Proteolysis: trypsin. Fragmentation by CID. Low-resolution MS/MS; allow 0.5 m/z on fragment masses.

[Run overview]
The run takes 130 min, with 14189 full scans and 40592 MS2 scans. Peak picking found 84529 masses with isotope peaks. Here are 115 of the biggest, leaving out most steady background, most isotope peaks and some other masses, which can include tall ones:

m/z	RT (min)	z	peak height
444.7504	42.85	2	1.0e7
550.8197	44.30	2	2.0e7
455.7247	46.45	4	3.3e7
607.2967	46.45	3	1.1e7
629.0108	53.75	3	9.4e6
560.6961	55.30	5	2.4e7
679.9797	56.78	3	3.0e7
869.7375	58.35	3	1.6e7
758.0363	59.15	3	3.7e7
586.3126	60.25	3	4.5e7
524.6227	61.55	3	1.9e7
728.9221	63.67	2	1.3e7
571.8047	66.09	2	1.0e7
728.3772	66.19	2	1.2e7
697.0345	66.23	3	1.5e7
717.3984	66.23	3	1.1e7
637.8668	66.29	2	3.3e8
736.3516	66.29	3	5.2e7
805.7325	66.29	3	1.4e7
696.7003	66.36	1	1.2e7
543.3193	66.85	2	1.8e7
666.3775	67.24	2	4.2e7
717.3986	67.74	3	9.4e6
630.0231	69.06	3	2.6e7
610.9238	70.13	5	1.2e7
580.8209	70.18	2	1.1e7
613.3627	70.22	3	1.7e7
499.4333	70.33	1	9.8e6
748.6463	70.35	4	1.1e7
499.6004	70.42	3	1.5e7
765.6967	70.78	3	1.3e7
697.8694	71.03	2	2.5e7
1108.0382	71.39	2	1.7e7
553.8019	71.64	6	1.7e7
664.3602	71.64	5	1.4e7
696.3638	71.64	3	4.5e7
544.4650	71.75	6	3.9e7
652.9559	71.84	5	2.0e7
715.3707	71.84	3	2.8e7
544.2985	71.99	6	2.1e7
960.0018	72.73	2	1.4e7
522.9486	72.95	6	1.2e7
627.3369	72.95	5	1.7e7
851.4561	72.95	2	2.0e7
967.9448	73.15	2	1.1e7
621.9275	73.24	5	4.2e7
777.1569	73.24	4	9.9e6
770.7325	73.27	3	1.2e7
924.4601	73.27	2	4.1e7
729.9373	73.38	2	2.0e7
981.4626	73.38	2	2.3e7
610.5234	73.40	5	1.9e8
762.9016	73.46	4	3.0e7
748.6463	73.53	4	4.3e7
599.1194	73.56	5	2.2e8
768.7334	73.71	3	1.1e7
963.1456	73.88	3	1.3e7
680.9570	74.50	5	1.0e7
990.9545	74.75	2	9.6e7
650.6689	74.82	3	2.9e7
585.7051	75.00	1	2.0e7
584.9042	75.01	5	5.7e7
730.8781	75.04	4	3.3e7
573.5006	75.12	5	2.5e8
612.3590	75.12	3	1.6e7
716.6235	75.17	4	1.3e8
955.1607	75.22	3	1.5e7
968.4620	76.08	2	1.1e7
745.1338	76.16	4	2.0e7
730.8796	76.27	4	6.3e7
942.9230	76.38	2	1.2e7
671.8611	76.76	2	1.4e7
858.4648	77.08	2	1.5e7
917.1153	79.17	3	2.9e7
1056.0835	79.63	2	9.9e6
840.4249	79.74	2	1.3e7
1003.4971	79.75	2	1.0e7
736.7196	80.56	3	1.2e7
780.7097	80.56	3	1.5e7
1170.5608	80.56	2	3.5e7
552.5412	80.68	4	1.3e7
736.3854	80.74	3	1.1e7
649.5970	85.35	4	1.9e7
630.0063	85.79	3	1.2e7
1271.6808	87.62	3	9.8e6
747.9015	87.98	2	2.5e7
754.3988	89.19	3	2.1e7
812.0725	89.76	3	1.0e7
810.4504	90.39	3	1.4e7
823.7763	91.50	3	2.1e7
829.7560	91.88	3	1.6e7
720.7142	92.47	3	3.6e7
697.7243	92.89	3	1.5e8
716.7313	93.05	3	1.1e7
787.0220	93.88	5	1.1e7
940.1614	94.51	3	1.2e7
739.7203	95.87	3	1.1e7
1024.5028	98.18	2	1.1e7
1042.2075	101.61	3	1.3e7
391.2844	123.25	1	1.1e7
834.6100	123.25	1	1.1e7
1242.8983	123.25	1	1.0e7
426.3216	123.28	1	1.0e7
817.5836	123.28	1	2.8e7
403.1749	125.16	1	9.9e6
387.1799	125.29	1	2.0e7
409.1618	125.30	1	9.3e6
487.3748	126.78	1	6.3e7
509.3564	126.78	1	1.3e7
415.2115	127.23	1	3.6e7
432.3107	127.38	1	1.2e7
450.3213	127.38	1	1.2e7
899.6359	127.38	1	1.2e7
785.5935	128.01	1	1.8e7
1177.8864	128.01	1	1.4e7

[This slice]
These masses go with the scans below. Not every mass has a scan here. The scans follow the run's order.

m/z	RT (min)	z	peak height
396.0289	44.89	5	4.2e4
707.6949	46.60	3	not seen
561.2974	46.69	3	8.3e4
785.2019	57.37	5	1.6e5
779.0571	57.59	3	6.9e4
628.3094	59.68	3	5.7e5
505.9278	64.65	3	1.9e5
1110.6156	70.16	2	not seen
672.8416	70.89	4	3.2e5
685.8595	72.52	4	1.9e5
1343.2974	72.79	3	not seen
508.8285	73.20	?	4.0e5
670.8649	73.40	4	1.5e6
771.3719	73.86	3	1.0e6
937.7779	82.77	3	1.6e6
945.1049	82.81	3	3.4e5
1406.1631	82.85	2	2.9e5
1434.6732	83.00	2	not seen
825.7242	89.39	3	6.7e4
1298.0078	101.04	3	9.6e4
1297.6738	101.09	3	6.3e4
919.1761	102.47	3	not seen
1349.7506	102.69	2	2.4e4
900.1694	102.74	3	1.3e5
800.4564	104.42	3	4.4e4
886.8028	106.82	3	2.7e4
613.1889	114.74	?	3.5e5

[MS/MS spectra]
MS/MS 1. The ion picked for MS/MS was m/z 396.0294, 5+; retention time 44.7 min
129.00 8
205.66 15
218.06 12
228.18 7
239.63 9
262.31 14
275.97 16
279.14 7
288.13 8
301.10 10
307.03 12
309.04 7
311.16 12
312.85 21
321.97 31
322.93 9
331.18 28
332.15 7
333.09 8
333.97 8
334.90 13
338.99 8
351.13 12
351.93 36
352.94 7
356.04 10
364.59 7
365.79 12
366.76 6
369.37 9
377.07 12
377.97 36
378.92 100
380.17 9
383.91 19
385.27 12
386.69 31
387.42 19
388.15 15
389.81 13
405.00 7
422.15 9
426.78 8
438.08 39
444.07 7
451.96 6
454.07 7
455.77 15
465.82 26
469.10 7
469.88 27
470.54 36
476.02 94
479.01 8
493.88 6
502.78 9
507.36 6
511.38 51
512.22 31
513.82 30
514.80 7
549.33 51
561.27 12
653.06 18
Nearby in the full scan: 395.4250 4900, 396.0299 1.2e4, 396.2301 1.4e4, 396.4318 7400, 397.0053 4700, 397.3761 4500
Fragment assignments: 218.06 y2 +AK; 331.18 y3 +L; 476.02 y12+++; 513.82 y13+++ +L; 228.18 b2 +VK; 549.33 b14+++; 129.00 y1-H2O
Peptide candidates:
1) VKPLLN[Deamidated]SIRHEDELLAK 75%
2) VKPLLNSIR[Deamidated]HEDELLAK 5%

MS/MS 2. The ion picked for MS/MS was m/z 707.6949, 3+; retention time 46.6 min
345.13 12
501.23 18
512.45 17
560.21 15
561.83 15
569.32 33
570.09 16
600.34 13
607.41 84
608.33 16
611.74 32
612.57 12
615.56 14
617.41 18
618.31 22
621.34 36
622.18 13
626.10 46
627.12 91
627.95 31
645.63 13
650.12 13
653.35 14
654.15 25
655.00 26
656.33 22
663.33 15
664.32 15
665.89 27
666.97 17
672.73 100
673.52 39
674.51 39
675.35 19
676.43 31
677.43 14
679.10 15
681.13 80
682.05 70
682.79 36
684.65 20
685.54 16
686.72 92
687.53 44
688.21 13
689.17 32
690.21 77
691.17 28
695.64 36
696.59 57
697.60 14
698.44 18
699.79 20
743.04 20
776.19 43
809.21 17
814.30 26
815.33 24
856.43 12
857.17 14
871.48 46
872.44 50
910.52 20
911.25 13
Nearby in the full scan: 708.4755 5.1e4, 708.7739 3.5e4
Fragment assignments: 345.13 y3 +GLR; 814.30 y8; 618.31 y12++; 627.12 y17+++; 512.45 b8++; 569.32 b9++ +N; 626.10 b10++ +I; 871.48 y9 or y16++
Peptide candidates:
1) LEHTYELHNIGPGTVN[Deamidated]GLR 35%

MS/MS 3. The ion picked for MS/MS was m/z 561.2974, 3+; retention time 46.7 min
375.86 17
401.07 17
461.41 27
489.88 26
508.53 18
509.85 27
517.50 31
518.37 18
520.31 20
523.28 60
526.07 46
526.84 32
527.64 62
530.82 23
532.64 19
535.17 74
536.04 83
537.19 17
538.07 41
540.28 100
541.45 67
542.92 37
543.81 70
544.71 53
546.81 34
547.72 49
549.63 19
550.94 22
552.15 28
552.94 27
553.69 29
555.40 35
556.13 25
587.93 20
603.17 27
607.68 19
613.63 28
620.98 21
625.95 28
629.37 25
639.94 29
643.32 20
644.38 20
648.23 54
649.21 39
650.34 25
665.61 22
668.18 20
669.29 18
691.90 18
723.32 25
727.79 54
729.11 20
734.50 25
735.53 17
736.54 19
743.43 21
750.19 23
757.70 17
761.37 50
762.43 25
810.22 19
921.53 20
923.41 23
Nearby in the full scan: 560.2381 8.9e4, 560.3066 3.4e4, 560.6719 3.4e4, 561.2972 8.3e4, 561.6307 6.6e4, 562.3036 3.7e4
Fragment assignments: 603.17 y5; 750.19 y6 +F; 921.53 y8 +GN; 535.17 b4; 648.23 b5 +I; 761.37 b6 +L; 540.28 b9++ +GNF; 461.41 y8++ or y12+++; 555.40 precursor-H2O+++; 762.43 b6 isotope
Peptide candidates:
1) [Carbamidomethyl]-RSFSILGNFQDGKR 30%

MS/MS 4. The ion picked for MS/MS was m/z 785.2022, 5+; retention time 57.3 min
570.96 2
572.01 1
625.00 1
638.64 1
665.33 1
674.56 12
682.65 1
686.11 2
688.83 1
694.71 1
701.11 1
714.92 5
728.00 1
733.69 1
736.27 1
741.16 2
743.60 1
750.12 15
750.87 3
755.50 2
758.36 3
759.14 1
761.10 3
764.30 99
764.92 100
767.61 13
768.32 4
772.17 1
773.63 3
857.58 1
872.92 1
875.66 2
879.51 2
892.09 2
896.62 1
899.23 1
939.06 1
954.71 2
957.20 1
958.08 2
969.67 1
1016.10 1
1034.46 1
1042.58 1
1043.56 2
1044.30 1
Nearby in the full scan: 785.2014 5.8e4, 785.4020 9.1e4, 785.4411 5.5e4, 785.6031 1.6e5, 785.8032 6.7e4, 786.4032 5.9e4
Fragment assignments: none
Peptide candidates: none found

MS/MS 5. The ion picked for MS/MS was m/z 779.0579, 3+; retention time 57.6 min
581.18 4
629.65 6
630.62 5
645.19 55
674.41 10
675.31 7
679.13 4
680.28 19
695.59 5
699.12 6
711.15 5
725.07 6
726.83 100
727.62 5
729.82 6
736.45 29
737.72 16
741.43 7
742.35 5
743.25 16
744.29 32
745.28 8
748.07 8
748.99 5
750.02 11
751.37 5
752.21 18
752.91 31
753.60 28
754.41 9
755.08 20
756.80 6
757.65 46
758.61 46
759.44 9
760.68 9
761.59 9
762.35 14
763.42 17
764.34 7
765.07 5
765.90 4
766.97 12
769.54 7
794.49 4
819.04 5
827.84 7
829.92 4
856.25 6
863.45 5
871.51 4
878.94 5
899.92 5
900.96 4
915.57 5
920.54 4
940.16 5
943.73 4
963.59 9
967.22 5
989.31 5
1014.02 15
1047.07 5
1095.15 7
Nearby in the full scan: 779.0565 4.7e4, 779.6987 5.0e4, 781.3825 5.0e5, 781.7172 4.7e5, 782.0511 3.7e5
Fragment assignments: none
Peptide candidates: not identified

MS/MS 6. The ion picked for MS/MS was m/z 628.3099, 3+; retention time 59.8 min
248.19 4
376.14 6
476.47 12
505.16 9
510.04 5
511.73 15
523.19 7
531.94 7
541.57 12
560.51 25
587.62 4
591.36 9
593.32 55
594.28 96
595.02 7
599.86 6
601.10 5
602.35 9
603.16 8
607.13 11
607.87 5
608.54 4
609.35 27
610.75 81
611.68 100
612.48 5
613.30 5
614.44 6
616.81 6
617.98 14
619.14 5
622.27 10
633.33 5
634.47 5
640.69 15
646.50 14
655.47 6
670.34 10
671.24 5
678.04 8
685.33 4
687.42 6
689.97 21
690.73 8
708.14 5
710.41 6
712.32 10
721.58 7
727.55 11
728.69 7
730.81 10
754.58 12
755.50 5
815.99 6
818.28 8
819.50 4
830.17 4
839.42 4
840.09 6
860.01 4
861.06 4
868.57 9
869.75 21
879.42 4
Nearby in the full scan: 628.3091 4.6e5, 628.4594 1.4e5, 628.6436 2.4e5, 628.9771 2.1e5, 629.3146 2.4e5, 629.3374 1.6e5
Fragment assignments: 248.19 y2 +TK; 376.14 y3 +Q; 505.16 y4 +E; 476.47 b8++; 511.73 b9++ +A; 633.33 b11++ +DQ; 689.97 b12++ +L; 754.58 b13++ +E; 560.51 b10-H2O++; 622.27 precursor-H2O+++
Peptide candidates:
1) [Carbamidomethyl]-HSQAVEELADQLEQTK 60%
2) HSQAVEE[Carbamidomethyl]LADQLEQTK 5%

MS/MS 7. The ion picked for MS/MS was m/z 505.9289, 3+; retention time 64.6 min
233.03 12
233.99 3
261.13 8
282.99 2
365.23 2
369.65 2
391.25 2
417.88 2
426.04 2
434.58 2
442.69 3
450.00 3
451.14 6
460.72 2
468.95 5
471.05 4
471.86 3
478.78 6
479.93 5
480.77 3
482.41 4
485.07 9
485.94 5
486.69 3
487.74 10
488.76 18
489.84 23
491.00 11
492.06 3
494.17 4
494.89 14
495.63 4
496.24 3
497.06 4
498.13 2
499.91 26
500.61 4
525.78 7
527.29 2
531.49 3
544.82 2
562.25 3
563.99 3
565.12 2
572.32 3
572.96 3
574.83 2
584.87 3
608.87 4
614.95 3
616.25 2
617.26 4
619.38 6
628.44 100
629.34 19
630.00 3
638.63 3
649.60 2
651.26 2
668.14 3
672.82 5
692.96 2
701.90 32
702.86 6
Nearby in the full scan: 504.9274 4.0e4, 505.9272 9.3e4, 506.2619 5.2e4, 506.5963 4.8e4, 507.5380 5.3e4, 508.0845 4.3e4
Fragment assignments: 617.26 y5; 628.44 y11++; 701.90 y12++ +F; 261.13 b2 +LF; 233.03 a2; 499.91 precursor-H2O+++
Peptide candidates:
1) LFSDHEGLEDLLK 99%

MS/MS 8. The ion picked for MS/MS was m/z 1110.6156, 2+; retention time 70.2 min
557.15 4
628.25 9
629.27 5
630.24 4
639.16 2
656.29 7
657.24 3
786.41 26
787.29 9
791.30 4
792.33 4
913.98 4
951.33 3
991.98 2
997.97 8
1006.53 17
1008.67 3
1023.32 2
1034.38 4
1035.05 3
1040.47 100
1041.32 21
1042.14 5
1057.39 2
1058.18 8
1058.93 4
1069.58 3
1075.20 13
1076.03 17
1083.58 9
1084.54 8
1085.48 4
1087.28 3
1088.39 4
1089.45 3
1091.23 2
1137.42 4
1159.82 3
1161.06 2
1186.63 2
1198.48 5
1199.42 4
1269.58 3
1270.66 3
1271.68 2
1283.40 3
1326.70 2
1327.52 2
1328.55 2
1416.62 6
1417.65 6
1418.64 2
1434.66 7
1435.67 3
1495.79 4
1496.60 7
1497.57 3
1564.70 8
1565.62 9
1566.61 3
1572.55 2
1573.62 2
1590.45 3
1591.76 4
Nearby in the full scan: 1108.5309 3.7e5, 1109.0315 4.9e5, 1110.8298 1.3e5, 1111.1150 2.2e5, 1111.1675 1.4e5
Fragment assignments: 786.41 y7; 1083.58 y10 +PTV; 1198.48 y11 +D; 1269.58 y12 +A; 1564.70 y15 +PVV; 656.29 b6; 951.33 b9 +PVV; 1137.42 b11 +AD; 1434.66 b14 +PTV; 1416.62 b14-H2O; 628.25 a6; 657.24 b6 isotope; 787.29 y7 isotope; 1199.42 y11 isotope; 1270.66 y12 isotope; 1417.65 b14-H2O isotope; 1435.67 b14 isotope; 1565.62 y15 isotope
Peptide candidates:
1) [Carbamidomethyl]-TLLGDVPVVADPTVPNVTVTR 40%

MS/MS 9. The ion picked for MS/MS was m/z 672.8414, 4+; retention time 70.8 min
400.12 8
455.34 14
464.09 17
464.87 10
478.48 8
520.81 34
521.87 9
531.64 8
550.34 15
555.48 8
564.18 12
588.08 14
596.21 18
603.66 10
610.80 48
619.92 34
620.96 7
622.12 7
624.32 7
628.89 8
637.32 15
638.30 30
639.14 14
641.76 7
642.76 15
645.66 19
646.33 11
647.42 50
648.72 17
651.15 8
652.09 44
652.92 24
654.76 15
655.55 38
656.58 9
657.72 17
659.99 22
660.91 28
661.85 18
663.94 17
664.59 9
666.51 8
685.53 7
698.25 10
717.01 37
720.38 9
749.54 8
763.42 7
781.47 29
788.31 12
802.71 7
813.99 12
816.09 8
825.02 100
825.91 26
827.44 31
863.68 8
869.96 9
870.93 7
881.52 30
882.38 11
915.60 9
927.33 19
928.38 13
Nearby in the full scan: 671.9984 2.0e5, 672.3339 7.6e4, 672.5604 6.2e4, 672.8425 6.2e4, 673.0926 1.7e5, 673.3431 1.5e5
Fragment assignments: 717.01 y12++; 478.48 y12+++; 825.02 y14++ +SE; 881.52 y15++ +I; 698.25 b5; 520.81 b8++ +TQI; 628.89 b10++ +SE; 685.53 b11++ +L; 749.54 b12++ +Q; 813.99 b13++ +E; 781.47 y13++ or b6-H2O
Peptide candidates:
1) [Carbamidomethyl]-IRELETQISELQEDLESERASR 35%
2) IRELE[Carbamidomethyl]TQISELQEDLESERASR 10%
3) IRE[Carbamidomethyl]LETQISELQEDLESERASR 10%

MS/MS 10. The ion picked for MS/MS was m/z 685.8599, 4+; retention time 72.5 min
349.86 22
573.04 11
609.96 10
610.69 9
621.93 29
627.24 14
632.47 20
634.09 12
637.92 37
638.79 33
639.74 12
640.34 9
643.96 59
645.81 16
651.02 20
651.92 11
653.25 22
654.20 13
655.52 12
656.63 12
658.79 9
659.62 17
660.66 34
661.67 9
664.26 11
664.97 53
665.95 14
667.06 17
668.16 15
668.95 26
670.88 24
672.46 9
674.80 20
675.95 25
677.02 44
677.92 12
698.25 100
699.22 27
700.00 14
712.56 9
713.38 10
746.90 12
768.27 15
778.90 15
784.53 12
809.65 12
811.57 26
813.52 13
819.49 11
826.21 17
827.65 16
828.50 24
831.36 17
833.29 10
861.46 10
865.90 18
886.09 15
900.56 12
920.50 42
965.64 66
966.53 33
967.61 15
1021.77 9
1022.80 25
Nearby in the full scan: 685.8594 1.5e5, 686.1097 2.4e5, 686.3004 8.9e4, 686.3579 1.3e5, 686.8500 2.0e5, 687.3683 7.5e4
Fragment assignments: 698.25 y6; 811.57 y7 +L; 659.62 y11++; 712.56 b12++; 965.64 b16++; 643.96 b16+++; 699.22 y6 isotope
Peptide candidates:
1) LSRFGNAFLNRFMC[Carbamidomethyl]SQLPNQVLK 80%

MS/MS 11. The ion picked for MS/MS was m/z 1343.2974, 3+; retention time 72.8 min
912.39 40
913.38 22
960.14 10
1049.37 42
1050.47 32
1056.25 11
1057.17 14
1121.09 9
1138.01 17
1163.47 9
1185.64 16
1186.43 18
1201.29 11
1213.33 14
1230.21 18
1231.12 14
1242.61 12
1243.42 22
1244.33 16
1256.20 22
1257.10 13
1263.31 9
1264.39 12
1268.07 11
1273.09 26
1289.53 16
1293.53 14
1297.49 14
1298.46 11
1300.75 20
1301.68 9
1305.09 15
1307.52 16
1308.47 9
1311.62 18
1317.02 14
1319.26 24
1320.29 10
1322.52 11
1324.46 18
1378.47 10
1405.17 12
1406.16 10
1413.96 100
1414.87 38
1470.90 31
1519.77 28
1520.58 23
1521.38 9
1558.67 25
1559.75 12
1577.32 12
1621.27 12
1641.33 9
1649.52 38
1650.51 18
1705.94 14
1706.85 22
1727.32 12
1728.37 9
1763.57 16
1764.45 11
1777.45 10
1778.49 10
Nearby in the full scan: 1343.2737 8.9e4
Fragment assignments: 912.39 y9; 1049.37 y10 +H; 1185.64 y21++; 1243.42 y22++ +D; 1300.75 y23++ +D; 1413.96 y25++ +PE; 1519.77 y27++ +VI; 1577.32 y28++ +D; 1649.52 y30++ +GS; 1705.94 y31++ +L; 1763.57 y32++ +D; 1186.43 b21++; 1727.32 b31++; 913.38 y9 isotope; 1050.47 y10 isotope
Peptide candidates:
1) FILQDLGSDVIPEDDEERGELYDDVDHPAAVSSPQR picked at isotope +1 60%
2) FILQ[Deamidated]DLGSDVIPEDDEERGELYDDVDHPAAVSSPQR 15%

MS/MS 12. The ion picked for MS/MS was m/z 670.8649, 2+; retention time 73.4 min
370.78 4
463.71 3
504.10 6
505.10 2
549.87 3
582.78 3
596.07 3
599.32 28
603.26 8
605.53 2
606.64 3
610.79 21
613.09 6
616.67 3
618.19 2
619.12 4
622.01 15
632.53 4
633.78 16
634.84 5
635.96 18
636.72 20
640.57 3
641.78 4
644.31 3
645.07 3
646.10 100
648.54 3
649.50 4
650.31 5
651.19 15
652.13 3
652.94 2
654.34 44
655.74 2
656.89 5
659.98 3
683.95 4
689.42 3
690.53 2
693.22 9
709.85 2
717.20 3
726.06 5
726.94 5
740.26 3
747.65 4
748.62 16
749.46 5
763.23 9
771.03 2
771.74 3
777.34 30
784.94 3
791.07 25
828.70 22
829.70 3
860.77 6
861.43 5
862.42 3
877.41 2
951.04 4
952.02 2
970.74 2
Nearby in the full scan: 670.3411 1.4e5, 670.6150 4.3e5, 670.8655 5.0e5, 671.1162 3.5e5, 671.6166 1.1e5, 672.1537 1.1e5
Fragment assignments: none
Peptide candidates: unassigned

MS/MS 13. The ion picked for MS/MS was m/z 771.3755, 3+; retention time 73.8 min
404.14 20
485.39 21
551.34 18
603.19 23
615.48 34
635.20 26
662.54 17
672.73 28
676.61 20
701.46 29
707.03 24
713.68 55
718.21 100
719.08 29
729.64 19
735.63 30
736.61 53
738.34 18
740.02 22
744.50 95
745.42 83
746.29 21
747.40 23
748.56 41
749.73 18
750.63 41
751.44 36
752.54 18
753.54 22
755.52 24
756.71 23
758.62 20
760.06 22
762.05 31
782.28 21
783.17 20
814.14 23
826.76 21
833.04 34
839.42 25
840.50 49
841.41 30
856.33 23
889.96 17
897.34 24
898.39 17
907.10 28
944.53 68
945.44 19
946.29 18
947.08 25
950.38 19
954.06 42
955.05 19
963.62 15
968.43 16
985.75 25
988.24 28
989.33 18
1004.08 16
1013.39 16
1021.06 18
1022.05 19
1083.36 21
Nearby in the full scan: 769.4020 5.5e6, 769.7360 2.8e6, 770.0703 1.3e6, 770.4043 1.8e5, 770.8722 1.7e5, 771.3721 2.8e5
Fragment assignments: 635.20 y5; 782.28 y6 +F; 968.43 y8 +GE; 1083.36 y9 +D; 404.14 b3 +[Carbamidomethyl]-C[Carbamidomethyl]SV; 551.34 b9++; 615.48 b10++ +Q; 701.46 b12++ +DG; 839.42 b14++ +EF
Peptide candidates:
1) [Carbamidomethyl]-C[Carbamidomethyl]SVIRDSLLQDGEFTMDLR 70%

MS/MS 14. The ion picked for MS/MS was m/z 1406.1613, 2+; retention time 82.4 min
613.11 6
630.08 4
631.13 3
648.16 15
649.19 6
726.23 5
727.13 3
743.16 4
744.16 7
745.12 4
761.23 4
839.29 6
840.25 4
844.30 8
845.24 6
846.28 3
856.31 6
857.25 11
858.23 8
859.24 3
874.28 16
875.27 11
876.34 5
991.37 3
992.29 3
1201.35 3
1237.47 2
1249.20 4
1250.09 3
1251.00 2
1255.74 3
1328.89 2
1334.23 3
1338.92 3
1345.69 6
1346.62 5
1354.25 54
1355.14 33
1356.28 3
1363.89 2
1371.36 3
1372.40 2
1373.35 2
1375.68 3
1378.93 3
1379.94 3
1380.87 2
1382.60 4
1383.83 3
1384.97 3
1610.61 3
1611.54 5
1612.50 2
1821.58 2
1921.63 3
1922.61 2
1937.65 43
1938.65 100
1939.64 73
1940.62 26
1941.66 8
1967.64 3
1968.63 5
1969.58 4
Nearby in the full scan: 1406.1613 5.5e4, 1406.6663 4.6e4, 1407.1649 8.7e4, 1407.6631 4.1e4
Fragment assignments: 844.30 y7; 991.37 y8 +F; 1610.61 y14; 1937.65 y17 +PTE; 761.23 b7; 874.28 b8 +I; 1201.35 b11 +PTE; 1967.64 b18; 630.08 b6-H2O; 743.16 b7-H2O; 744.16 b7-NH3; 856.31 b8-H2O; 857.25 b8-NH3; 648.16 b6 or y5; 745.12 b7-NH3 isotope; 875.27 b8 isotope
Peptide candidates:
1) SSEMNVLIPTEGGDFNEFPVPEQFK 90%

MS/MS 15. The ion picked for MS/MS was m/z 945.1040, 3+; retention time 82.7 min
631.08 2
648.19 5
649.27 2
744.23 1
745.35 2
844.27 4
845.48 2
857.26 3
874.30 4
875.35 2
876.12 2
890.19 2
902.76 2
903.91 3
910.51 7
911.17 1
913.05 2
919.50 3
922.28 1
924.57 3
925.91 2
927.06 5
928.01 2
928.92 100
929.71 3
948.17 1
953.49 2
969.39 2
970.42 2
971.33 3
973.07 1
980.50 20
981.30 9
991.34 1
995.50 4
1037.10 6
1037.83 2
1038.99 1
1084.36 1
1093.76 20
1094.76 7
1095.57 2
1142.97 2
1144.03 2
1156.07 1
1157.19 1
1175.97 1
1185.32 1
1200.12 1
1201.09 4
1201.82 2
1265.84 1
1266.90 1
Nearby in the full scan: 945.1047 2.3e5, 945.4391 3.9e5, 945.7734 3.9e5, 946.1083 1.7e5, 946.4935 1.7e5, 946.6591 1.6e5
Fragment assignments: 844.27 y7; 980.50 y17++; 1037.10 y18++ +I; 874.30 b8; 971.33 b9 +P; 995.50 b18++; 857.26 b8-NH3; 1093.76 y19++ or b20++; 875.35 b8 isotope
Peptide candidates:
1) SSEMNVLIPTEGGDFNEFPVPEQFK with a sodium ion in place of a proton (+21.982 Da) (unlocalised) 40%

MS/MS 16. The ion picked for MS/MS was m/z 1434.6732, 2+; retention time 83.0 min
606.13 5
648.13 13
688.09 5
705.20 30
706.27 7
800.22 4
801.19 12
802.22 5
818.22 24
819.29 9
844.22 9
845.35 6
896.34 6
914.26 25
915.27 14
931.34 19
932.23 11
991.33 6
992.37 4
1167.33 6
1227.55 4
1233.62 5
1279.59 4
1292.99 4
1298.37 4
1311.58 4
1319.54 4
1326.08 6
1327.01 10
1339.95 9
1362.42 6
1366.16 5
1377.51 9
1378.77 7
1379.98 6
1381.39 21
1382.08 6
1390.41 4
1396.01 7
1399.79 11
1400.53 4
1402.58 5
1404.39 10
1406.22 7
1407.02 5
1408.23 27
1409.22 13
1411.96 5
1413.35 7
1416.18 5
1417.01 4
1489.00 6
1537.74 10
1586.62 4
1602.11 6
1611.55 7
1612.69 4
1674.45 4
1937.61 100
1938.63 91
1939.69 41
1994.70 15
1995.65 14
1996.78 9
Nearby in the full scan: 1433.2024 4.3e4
Fragment assignments: 648.13 y5; 844.22 y7 +PV; 991.33 y8 +F; 1381.39 y11 +FNE; 1937.61 y17; 1362.42 y24++; 606.13 b5; 705.20 b6 +V; 818.22 b7 +L; 931.34 b8 +I; 688.09 b6-NH3; 800.22 b7-H2O; 801.19 b7-NH3; 914.26 b8-NH3; 1298.37 b12-NH3; 706.27 b6 isotope; 802.22 b7-NH3 isotope; 819.29 b7 isotope; 915.27 b8-NH3 isotope; 932.23 b8 isotope; 992.37 y8 isotope; 1938.63 y17 isotope
Peptide candidates:
1) [Carbamidomethyl]-SSEMNVLIPTEGGDFNEFPVPEQFK 35%

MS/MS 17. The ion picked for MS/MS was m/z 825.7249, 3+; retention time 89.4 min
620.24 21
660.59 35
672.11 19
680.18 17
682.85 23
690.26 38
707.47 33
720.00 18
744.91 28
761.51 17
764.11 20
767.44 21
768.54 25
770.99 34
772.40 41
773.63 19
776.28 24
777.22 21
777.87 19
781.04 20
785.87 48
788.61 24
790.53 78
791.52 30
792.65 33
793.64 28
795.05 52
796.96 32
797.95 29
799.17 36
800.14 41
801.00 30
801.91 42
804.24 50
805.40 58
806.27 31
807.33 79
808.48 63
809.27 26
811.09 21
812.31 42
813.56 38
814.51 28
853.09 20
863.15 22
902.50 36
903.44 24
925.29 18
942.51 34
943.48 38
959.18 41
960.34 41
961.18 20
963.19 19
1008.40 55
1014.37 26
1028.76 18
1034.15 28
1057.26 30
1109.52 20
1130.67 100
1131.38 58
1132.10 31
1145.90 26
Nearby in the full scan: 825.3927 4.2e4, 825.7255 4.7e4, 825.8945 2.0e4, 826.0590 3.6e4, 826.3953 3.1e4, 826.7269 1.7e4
Fragment assignments: 680.18 y5; 942.51 y7 +DF; 1057.26 y8 +D; 707.47 y11++ +KEV; 785.87 y13++ +GV; 902.50 y15++ +FS; 959.18 y16++ +L; 1008.40 y17++ +V; 1130.67 y19++ +DE; 660.59 b12++; 767.44 b14++ +VD
Peptide candidates:
1) [Carbamidomethyl]-SADEVLFSGVKEVDDFFEQEK 60%

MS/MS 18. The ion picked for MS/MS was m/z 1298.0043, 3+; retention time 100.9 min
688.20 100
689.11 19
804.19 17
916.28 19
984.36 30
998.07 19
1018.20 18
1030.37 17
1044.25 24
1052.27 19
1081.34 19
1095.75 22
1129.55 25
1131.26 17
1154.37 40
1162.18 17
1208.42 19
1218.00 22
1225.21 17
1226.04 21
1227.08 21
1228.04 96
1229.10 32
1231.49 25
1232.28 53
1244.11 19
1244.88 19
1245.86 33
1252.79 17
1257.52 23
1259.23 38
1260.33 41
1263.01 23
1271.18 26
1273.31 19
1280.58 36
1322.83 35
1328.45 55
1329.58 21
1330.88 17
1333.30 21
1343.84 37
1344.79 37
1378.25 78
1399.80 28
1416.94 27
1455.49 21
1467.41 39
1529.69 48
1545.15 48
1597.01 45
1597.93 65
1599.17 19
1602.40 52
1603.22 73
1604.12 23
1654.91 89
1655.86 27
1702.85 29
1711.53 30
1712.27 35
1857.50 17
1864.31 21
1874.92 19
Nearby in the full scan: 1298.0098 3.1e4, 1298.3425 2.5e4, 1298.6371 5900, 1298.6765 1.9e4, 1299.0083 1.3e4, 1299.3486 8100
Fragment assignments: 688.20 y6; 916.28 y8 +LD; 1030.37 y9 +N; 1231.49 y11 +NS; 1344.79 y12 +L; 1081.34 y19++; 1328.45 y24++; 1597.01 y29++; 1529.69 b15; 1218.00 b23++; 1330.88 b25++ +LL; 1545.15 b29++; 1602.40 b30++ +D; 689.11 y6 isotope
Peptide candidates:
1) SLGNVIDPLDVIHGVSLQGLYDQLLNSNLDPSEVEK picked at isotope +1 30%
2) SLGNVIDPLDVIHGVSLQGLYDQ[Deamidated]LLNSNLDPSEVEK 25%
3) SLGNVIDPLDVIHGVSLQ[Deamidated]GLYDQLLNSNLDPSEVEK 20%

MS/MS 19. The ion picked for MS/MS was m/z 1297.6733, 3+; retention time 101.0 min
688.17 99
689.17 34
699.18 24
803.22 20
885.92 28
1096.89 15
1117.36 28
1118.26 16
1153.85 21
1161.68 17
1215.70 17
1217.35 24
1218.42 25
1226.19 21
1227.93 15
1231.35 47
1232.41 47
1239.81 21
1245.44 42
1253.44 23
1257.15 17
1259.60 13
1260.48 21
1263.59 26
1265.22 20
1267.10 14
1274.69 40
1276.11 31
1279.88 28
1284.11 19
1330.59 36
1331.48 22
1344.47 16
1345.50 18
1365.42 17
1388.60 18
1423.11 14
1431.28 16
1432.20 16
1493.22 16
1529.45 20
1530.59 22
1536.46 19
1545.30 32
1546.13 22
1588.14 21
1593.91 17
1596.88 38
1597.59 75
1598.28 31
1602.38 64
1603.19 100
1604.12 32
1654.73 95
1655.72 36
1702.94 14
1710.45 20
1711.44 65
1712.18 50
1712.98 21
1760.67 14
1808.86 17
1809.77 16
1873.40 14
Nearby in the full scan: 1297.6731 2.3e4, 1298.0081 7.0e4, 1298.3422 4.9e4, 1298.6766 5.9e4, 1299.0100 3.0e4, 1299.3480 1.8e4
Fragment assignments: 688.17 y6; 803.22 y7 +D; 1117.36 y10 +SNL; 1231.35 y11 +N; 1344.47 y12 +L; 1259.60 y23++; 885.92 y24+++ +H; 1596.88 y29++; 1654.73 y30++ +D; 1760.67 y32++ +VI; 699.18 b7; 1153.85 b22++; 1217.35 b23++ +Q; 1330.59 b25++ +LL; 1431.28 b27++ +NS; 1545.30 b29++ +NL; 1602.38 b30++ +D; 1873.40 b35++; 1265.22 b24-H2O++; 689.17 y6 isotope; 1118.26 y10 isotope
Peptide candidates:
1) SLGNVIDPLDVIHGVSLQGLYDQLLNSNLDPSEVEK 90%

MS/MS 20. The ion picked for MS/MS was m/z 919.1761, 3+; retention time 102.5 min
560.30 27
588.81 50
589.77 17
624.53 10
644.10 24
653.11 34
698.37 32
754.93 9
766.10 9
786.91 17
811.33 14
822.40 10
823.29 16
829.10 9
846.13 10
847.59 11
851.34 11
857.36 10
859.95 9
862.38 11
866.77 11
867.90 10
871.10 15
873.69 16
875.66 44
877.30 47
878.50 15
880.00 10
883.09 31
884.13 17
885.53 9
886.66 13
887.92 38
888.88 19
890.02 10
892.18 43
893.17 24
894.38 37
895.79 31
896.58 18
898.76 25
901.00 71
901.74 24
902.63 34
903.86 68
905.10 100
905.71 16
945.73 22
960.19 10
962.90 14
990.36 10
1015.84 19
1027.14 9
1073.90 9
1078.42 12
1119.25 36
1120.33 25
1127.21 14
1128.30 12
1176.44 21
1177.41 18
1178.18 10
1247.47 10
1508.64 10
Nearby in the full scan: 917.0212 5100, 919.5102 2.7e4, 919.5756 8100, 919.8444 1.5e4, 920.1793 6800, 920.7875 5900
Fragment assignments: 560.30 y10++; 1247.47 y11 +Q; 624.53 y11++; 698.37 b13++; 754.93 b14++ +I; 895.79 b17++ +QPG
Peptide candidates:
1) [Carbamidomethyl]-ISTSLPVLDLIDAIQPGSINYDLLK 30%
2) ISTSLPVLD[Carbamidomethyl]LIDAIQPGSINYDLLK 10%

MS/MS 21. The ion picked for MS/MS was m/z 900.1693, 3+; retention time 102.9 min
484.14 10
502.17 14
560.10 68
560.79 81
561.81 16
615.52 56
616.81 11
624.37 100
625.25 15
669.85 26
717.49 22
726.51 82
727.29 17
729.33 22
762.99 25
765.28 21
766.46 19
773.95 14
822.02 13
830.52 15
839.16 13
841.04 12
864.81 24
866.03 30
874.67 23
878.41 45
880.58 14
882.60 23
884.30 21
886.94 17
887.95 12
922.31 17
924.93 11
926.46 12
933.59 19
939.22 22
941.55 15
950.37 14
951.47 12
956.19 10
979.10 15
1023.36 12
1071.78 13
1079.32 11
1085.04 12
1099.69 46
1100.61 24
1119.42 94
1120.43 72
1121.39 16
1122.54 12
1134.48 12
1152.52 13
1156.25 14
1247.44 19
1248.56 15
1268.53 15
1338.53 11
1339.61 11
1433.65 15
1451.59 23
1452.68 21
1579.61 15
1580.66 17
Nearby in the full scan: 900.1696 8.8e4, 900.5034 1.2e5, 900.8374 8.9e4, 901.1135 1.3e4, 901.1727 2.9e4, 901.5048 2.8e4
Fragment assignments: 765.28 y6; 878.41 y7 +I; 1119.42 y10 +PGS; 560.79 y10++; 1247.44 y11 +Q; 624.37 y11++; 773.95 y14++ +DAI; 830.52 y15++ +I; 886.94 y16++ +L; 502.17 b5; 926.46 b9; 1152.52 b11 +LI; 1338.53 b13 +DA; 669.85 b13++; 1451.59 b14 +I; 726.51 b14++; 1579.61 b15 +Q; 839.16 b16++ +P; 484.14 b5-H2O; 1134.48 b11-H2O; 717.49 b14-H2O++; 1120.43 y10 isotope; 1248.56 y11 isotope; 1339.61 b13 isotope; 1452.68 b14 isotope; 1580.66 b15 isotope
Peptide candidates:
1) ISTSLPVLDLIDAIQPGSINYDLLK 90%

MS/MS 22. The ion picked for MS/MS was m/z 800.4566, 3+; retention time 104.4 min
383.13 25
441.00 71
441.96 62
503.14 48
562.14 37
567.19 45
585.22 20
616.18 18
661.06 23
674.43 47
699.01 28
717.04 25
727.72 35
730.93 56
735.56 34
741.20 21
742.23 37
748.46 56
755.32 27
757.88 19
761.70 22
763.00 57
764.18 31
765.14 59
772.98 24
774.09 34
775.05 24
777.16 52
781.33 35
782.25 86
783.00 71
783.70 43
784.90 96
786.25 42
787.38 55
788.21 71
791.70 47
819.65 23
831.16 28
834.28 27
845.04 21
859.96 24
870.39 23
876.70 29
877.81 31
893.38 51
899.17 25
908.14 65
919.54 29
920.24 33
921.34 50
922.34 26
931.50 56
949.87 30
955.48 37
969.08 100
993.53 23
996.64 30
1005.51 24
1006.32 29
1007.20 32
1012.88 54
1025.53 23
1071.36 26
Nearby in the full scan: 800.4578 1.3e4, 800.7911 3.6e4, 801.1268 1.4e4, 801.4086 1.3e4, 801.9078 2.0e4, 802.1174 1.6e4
Fragment assignments: 562.14 y6; 921.34 y9 +IFV; 661.06 y13++; 859.96 y17++; 908.14 y18++ +P; 585.22 b5; 781.33 b7 +PV; 870.39 b16++; 919.54 b17++ +V; 1005.51 b19++ +AT; 899.17 y18-H2O++; 996.64 b19-H2O++; 922.34 y9 isotope
Peptide candidates:
1) [Carbamidomethyl]-VTLTLPVLNAAQSIIFVATGEGK 40%

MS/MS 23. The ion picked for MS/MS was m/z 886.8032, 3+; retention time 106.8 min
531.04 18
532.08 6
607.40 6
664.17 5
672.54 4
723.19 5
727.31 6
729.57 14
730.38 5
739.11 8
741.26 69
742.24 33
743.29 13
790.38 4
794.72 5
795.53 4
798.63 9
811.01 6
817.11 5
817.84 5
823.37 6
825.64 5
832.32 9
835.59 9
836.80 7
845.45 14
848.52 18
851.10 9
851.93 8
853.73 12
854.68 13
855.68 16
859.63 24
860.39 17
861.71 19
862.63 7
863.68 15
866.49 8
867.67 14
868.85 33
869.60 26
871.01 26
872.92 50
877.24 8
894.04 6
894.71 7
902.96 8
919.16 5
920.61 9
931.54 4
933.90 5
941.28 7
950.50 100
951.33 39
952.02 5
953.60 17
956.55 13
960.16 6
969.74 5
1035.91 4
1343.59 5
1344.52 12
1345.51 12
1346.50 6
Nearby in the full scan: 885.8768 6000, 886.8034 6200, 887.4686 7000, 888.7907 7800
Fragment assignments: none
Peptide candidates: unknown

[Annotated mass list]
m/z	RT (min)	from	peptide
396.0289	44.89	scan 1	VKPLLN[Deamidated]SIRHEDELLAK (uncertain)
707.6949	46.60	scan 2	LEHTYELHNIGPGTVN[Deamidated]GLR (only a guess)
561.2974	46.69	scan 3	[Carbamidomethyl]-RSFSILGNFQDGKR (only a guess)
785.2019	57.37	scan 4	unlabelled
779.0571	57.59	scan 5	unlabelled
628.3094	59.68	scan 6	[Carbamidomethyl]-HSQAVEELADQLEQTK (uncertain)
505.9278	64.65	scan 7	LFSDHEGLEDLLK
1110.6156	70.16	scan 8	[Carbamidomethyl]-TLLGDVPVVADPTVPNVTVTR (only a guess)
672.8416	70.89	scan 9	[Carbamidomethyl]-IRELETQISELQEDLESERASR (only a guess)
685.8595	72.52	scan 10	LSRFGNAFLNRFMC[Carbamidomethyl]SQLPNQVLK (uncertain)
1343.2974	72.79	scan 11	FILQDLGSDVIPEDDEERGELYDDVDHPAAVSSPQR picked at isotope +1 (uncertain)
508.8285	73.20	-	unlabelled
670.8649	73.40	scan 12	unlabelled
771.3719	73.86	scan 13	[Carbamidomethyl]-C[Carbamidomethyl]SVIRDSLLQDGEFTMDLR (uncertain)
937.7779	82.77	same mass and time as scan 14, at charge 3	SSEMNVLIPTEGGDFNEFPVPEQFK
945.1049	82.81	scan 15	SSEMNVLIPTEGGDFNEFPVPEQFK and a sodium ion in place of a proton (+21.982 Da), position not fixed by the fragments (only a guess)
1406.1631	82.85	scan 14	SSEMNVLIPTEGGDFNEFPVPEQFK
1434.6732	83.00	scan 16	[Carbamidomethyl]-SSEMNVLIPTEGGDFNEFPVPEQFK (only a guess)
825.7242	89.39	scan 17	[Carbamidomethyl]-SADEVLFSGVKEVDDFFEQEK (uncertain)
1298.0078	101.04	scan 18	SLGNVIDPLDVIHGVSLQGLYDQLLNSNLDPSEVEK picked at isotope +1 (only a guess)
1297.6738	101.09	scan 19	SLGNVIDPLDVIHGVSLQGLYDQLLNSNLDPSEVEK
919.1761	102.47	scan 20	[Carbamidomethyl]-ISTSLPVLDLIDAIQPGSINYDLLK (only a guess)
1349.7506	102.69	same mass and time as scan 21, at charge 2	ISTSLPVLDLIDAIQPGSINYDLLK
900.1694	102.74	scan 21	ISTSLPVLDLIDAIQPGSINYDLLK
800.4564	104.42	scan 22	[Carbamidomethyl]-VTLTLPVLNAAQSIIFVATGEGK (only a guess)
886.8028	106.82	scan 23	unlabelled
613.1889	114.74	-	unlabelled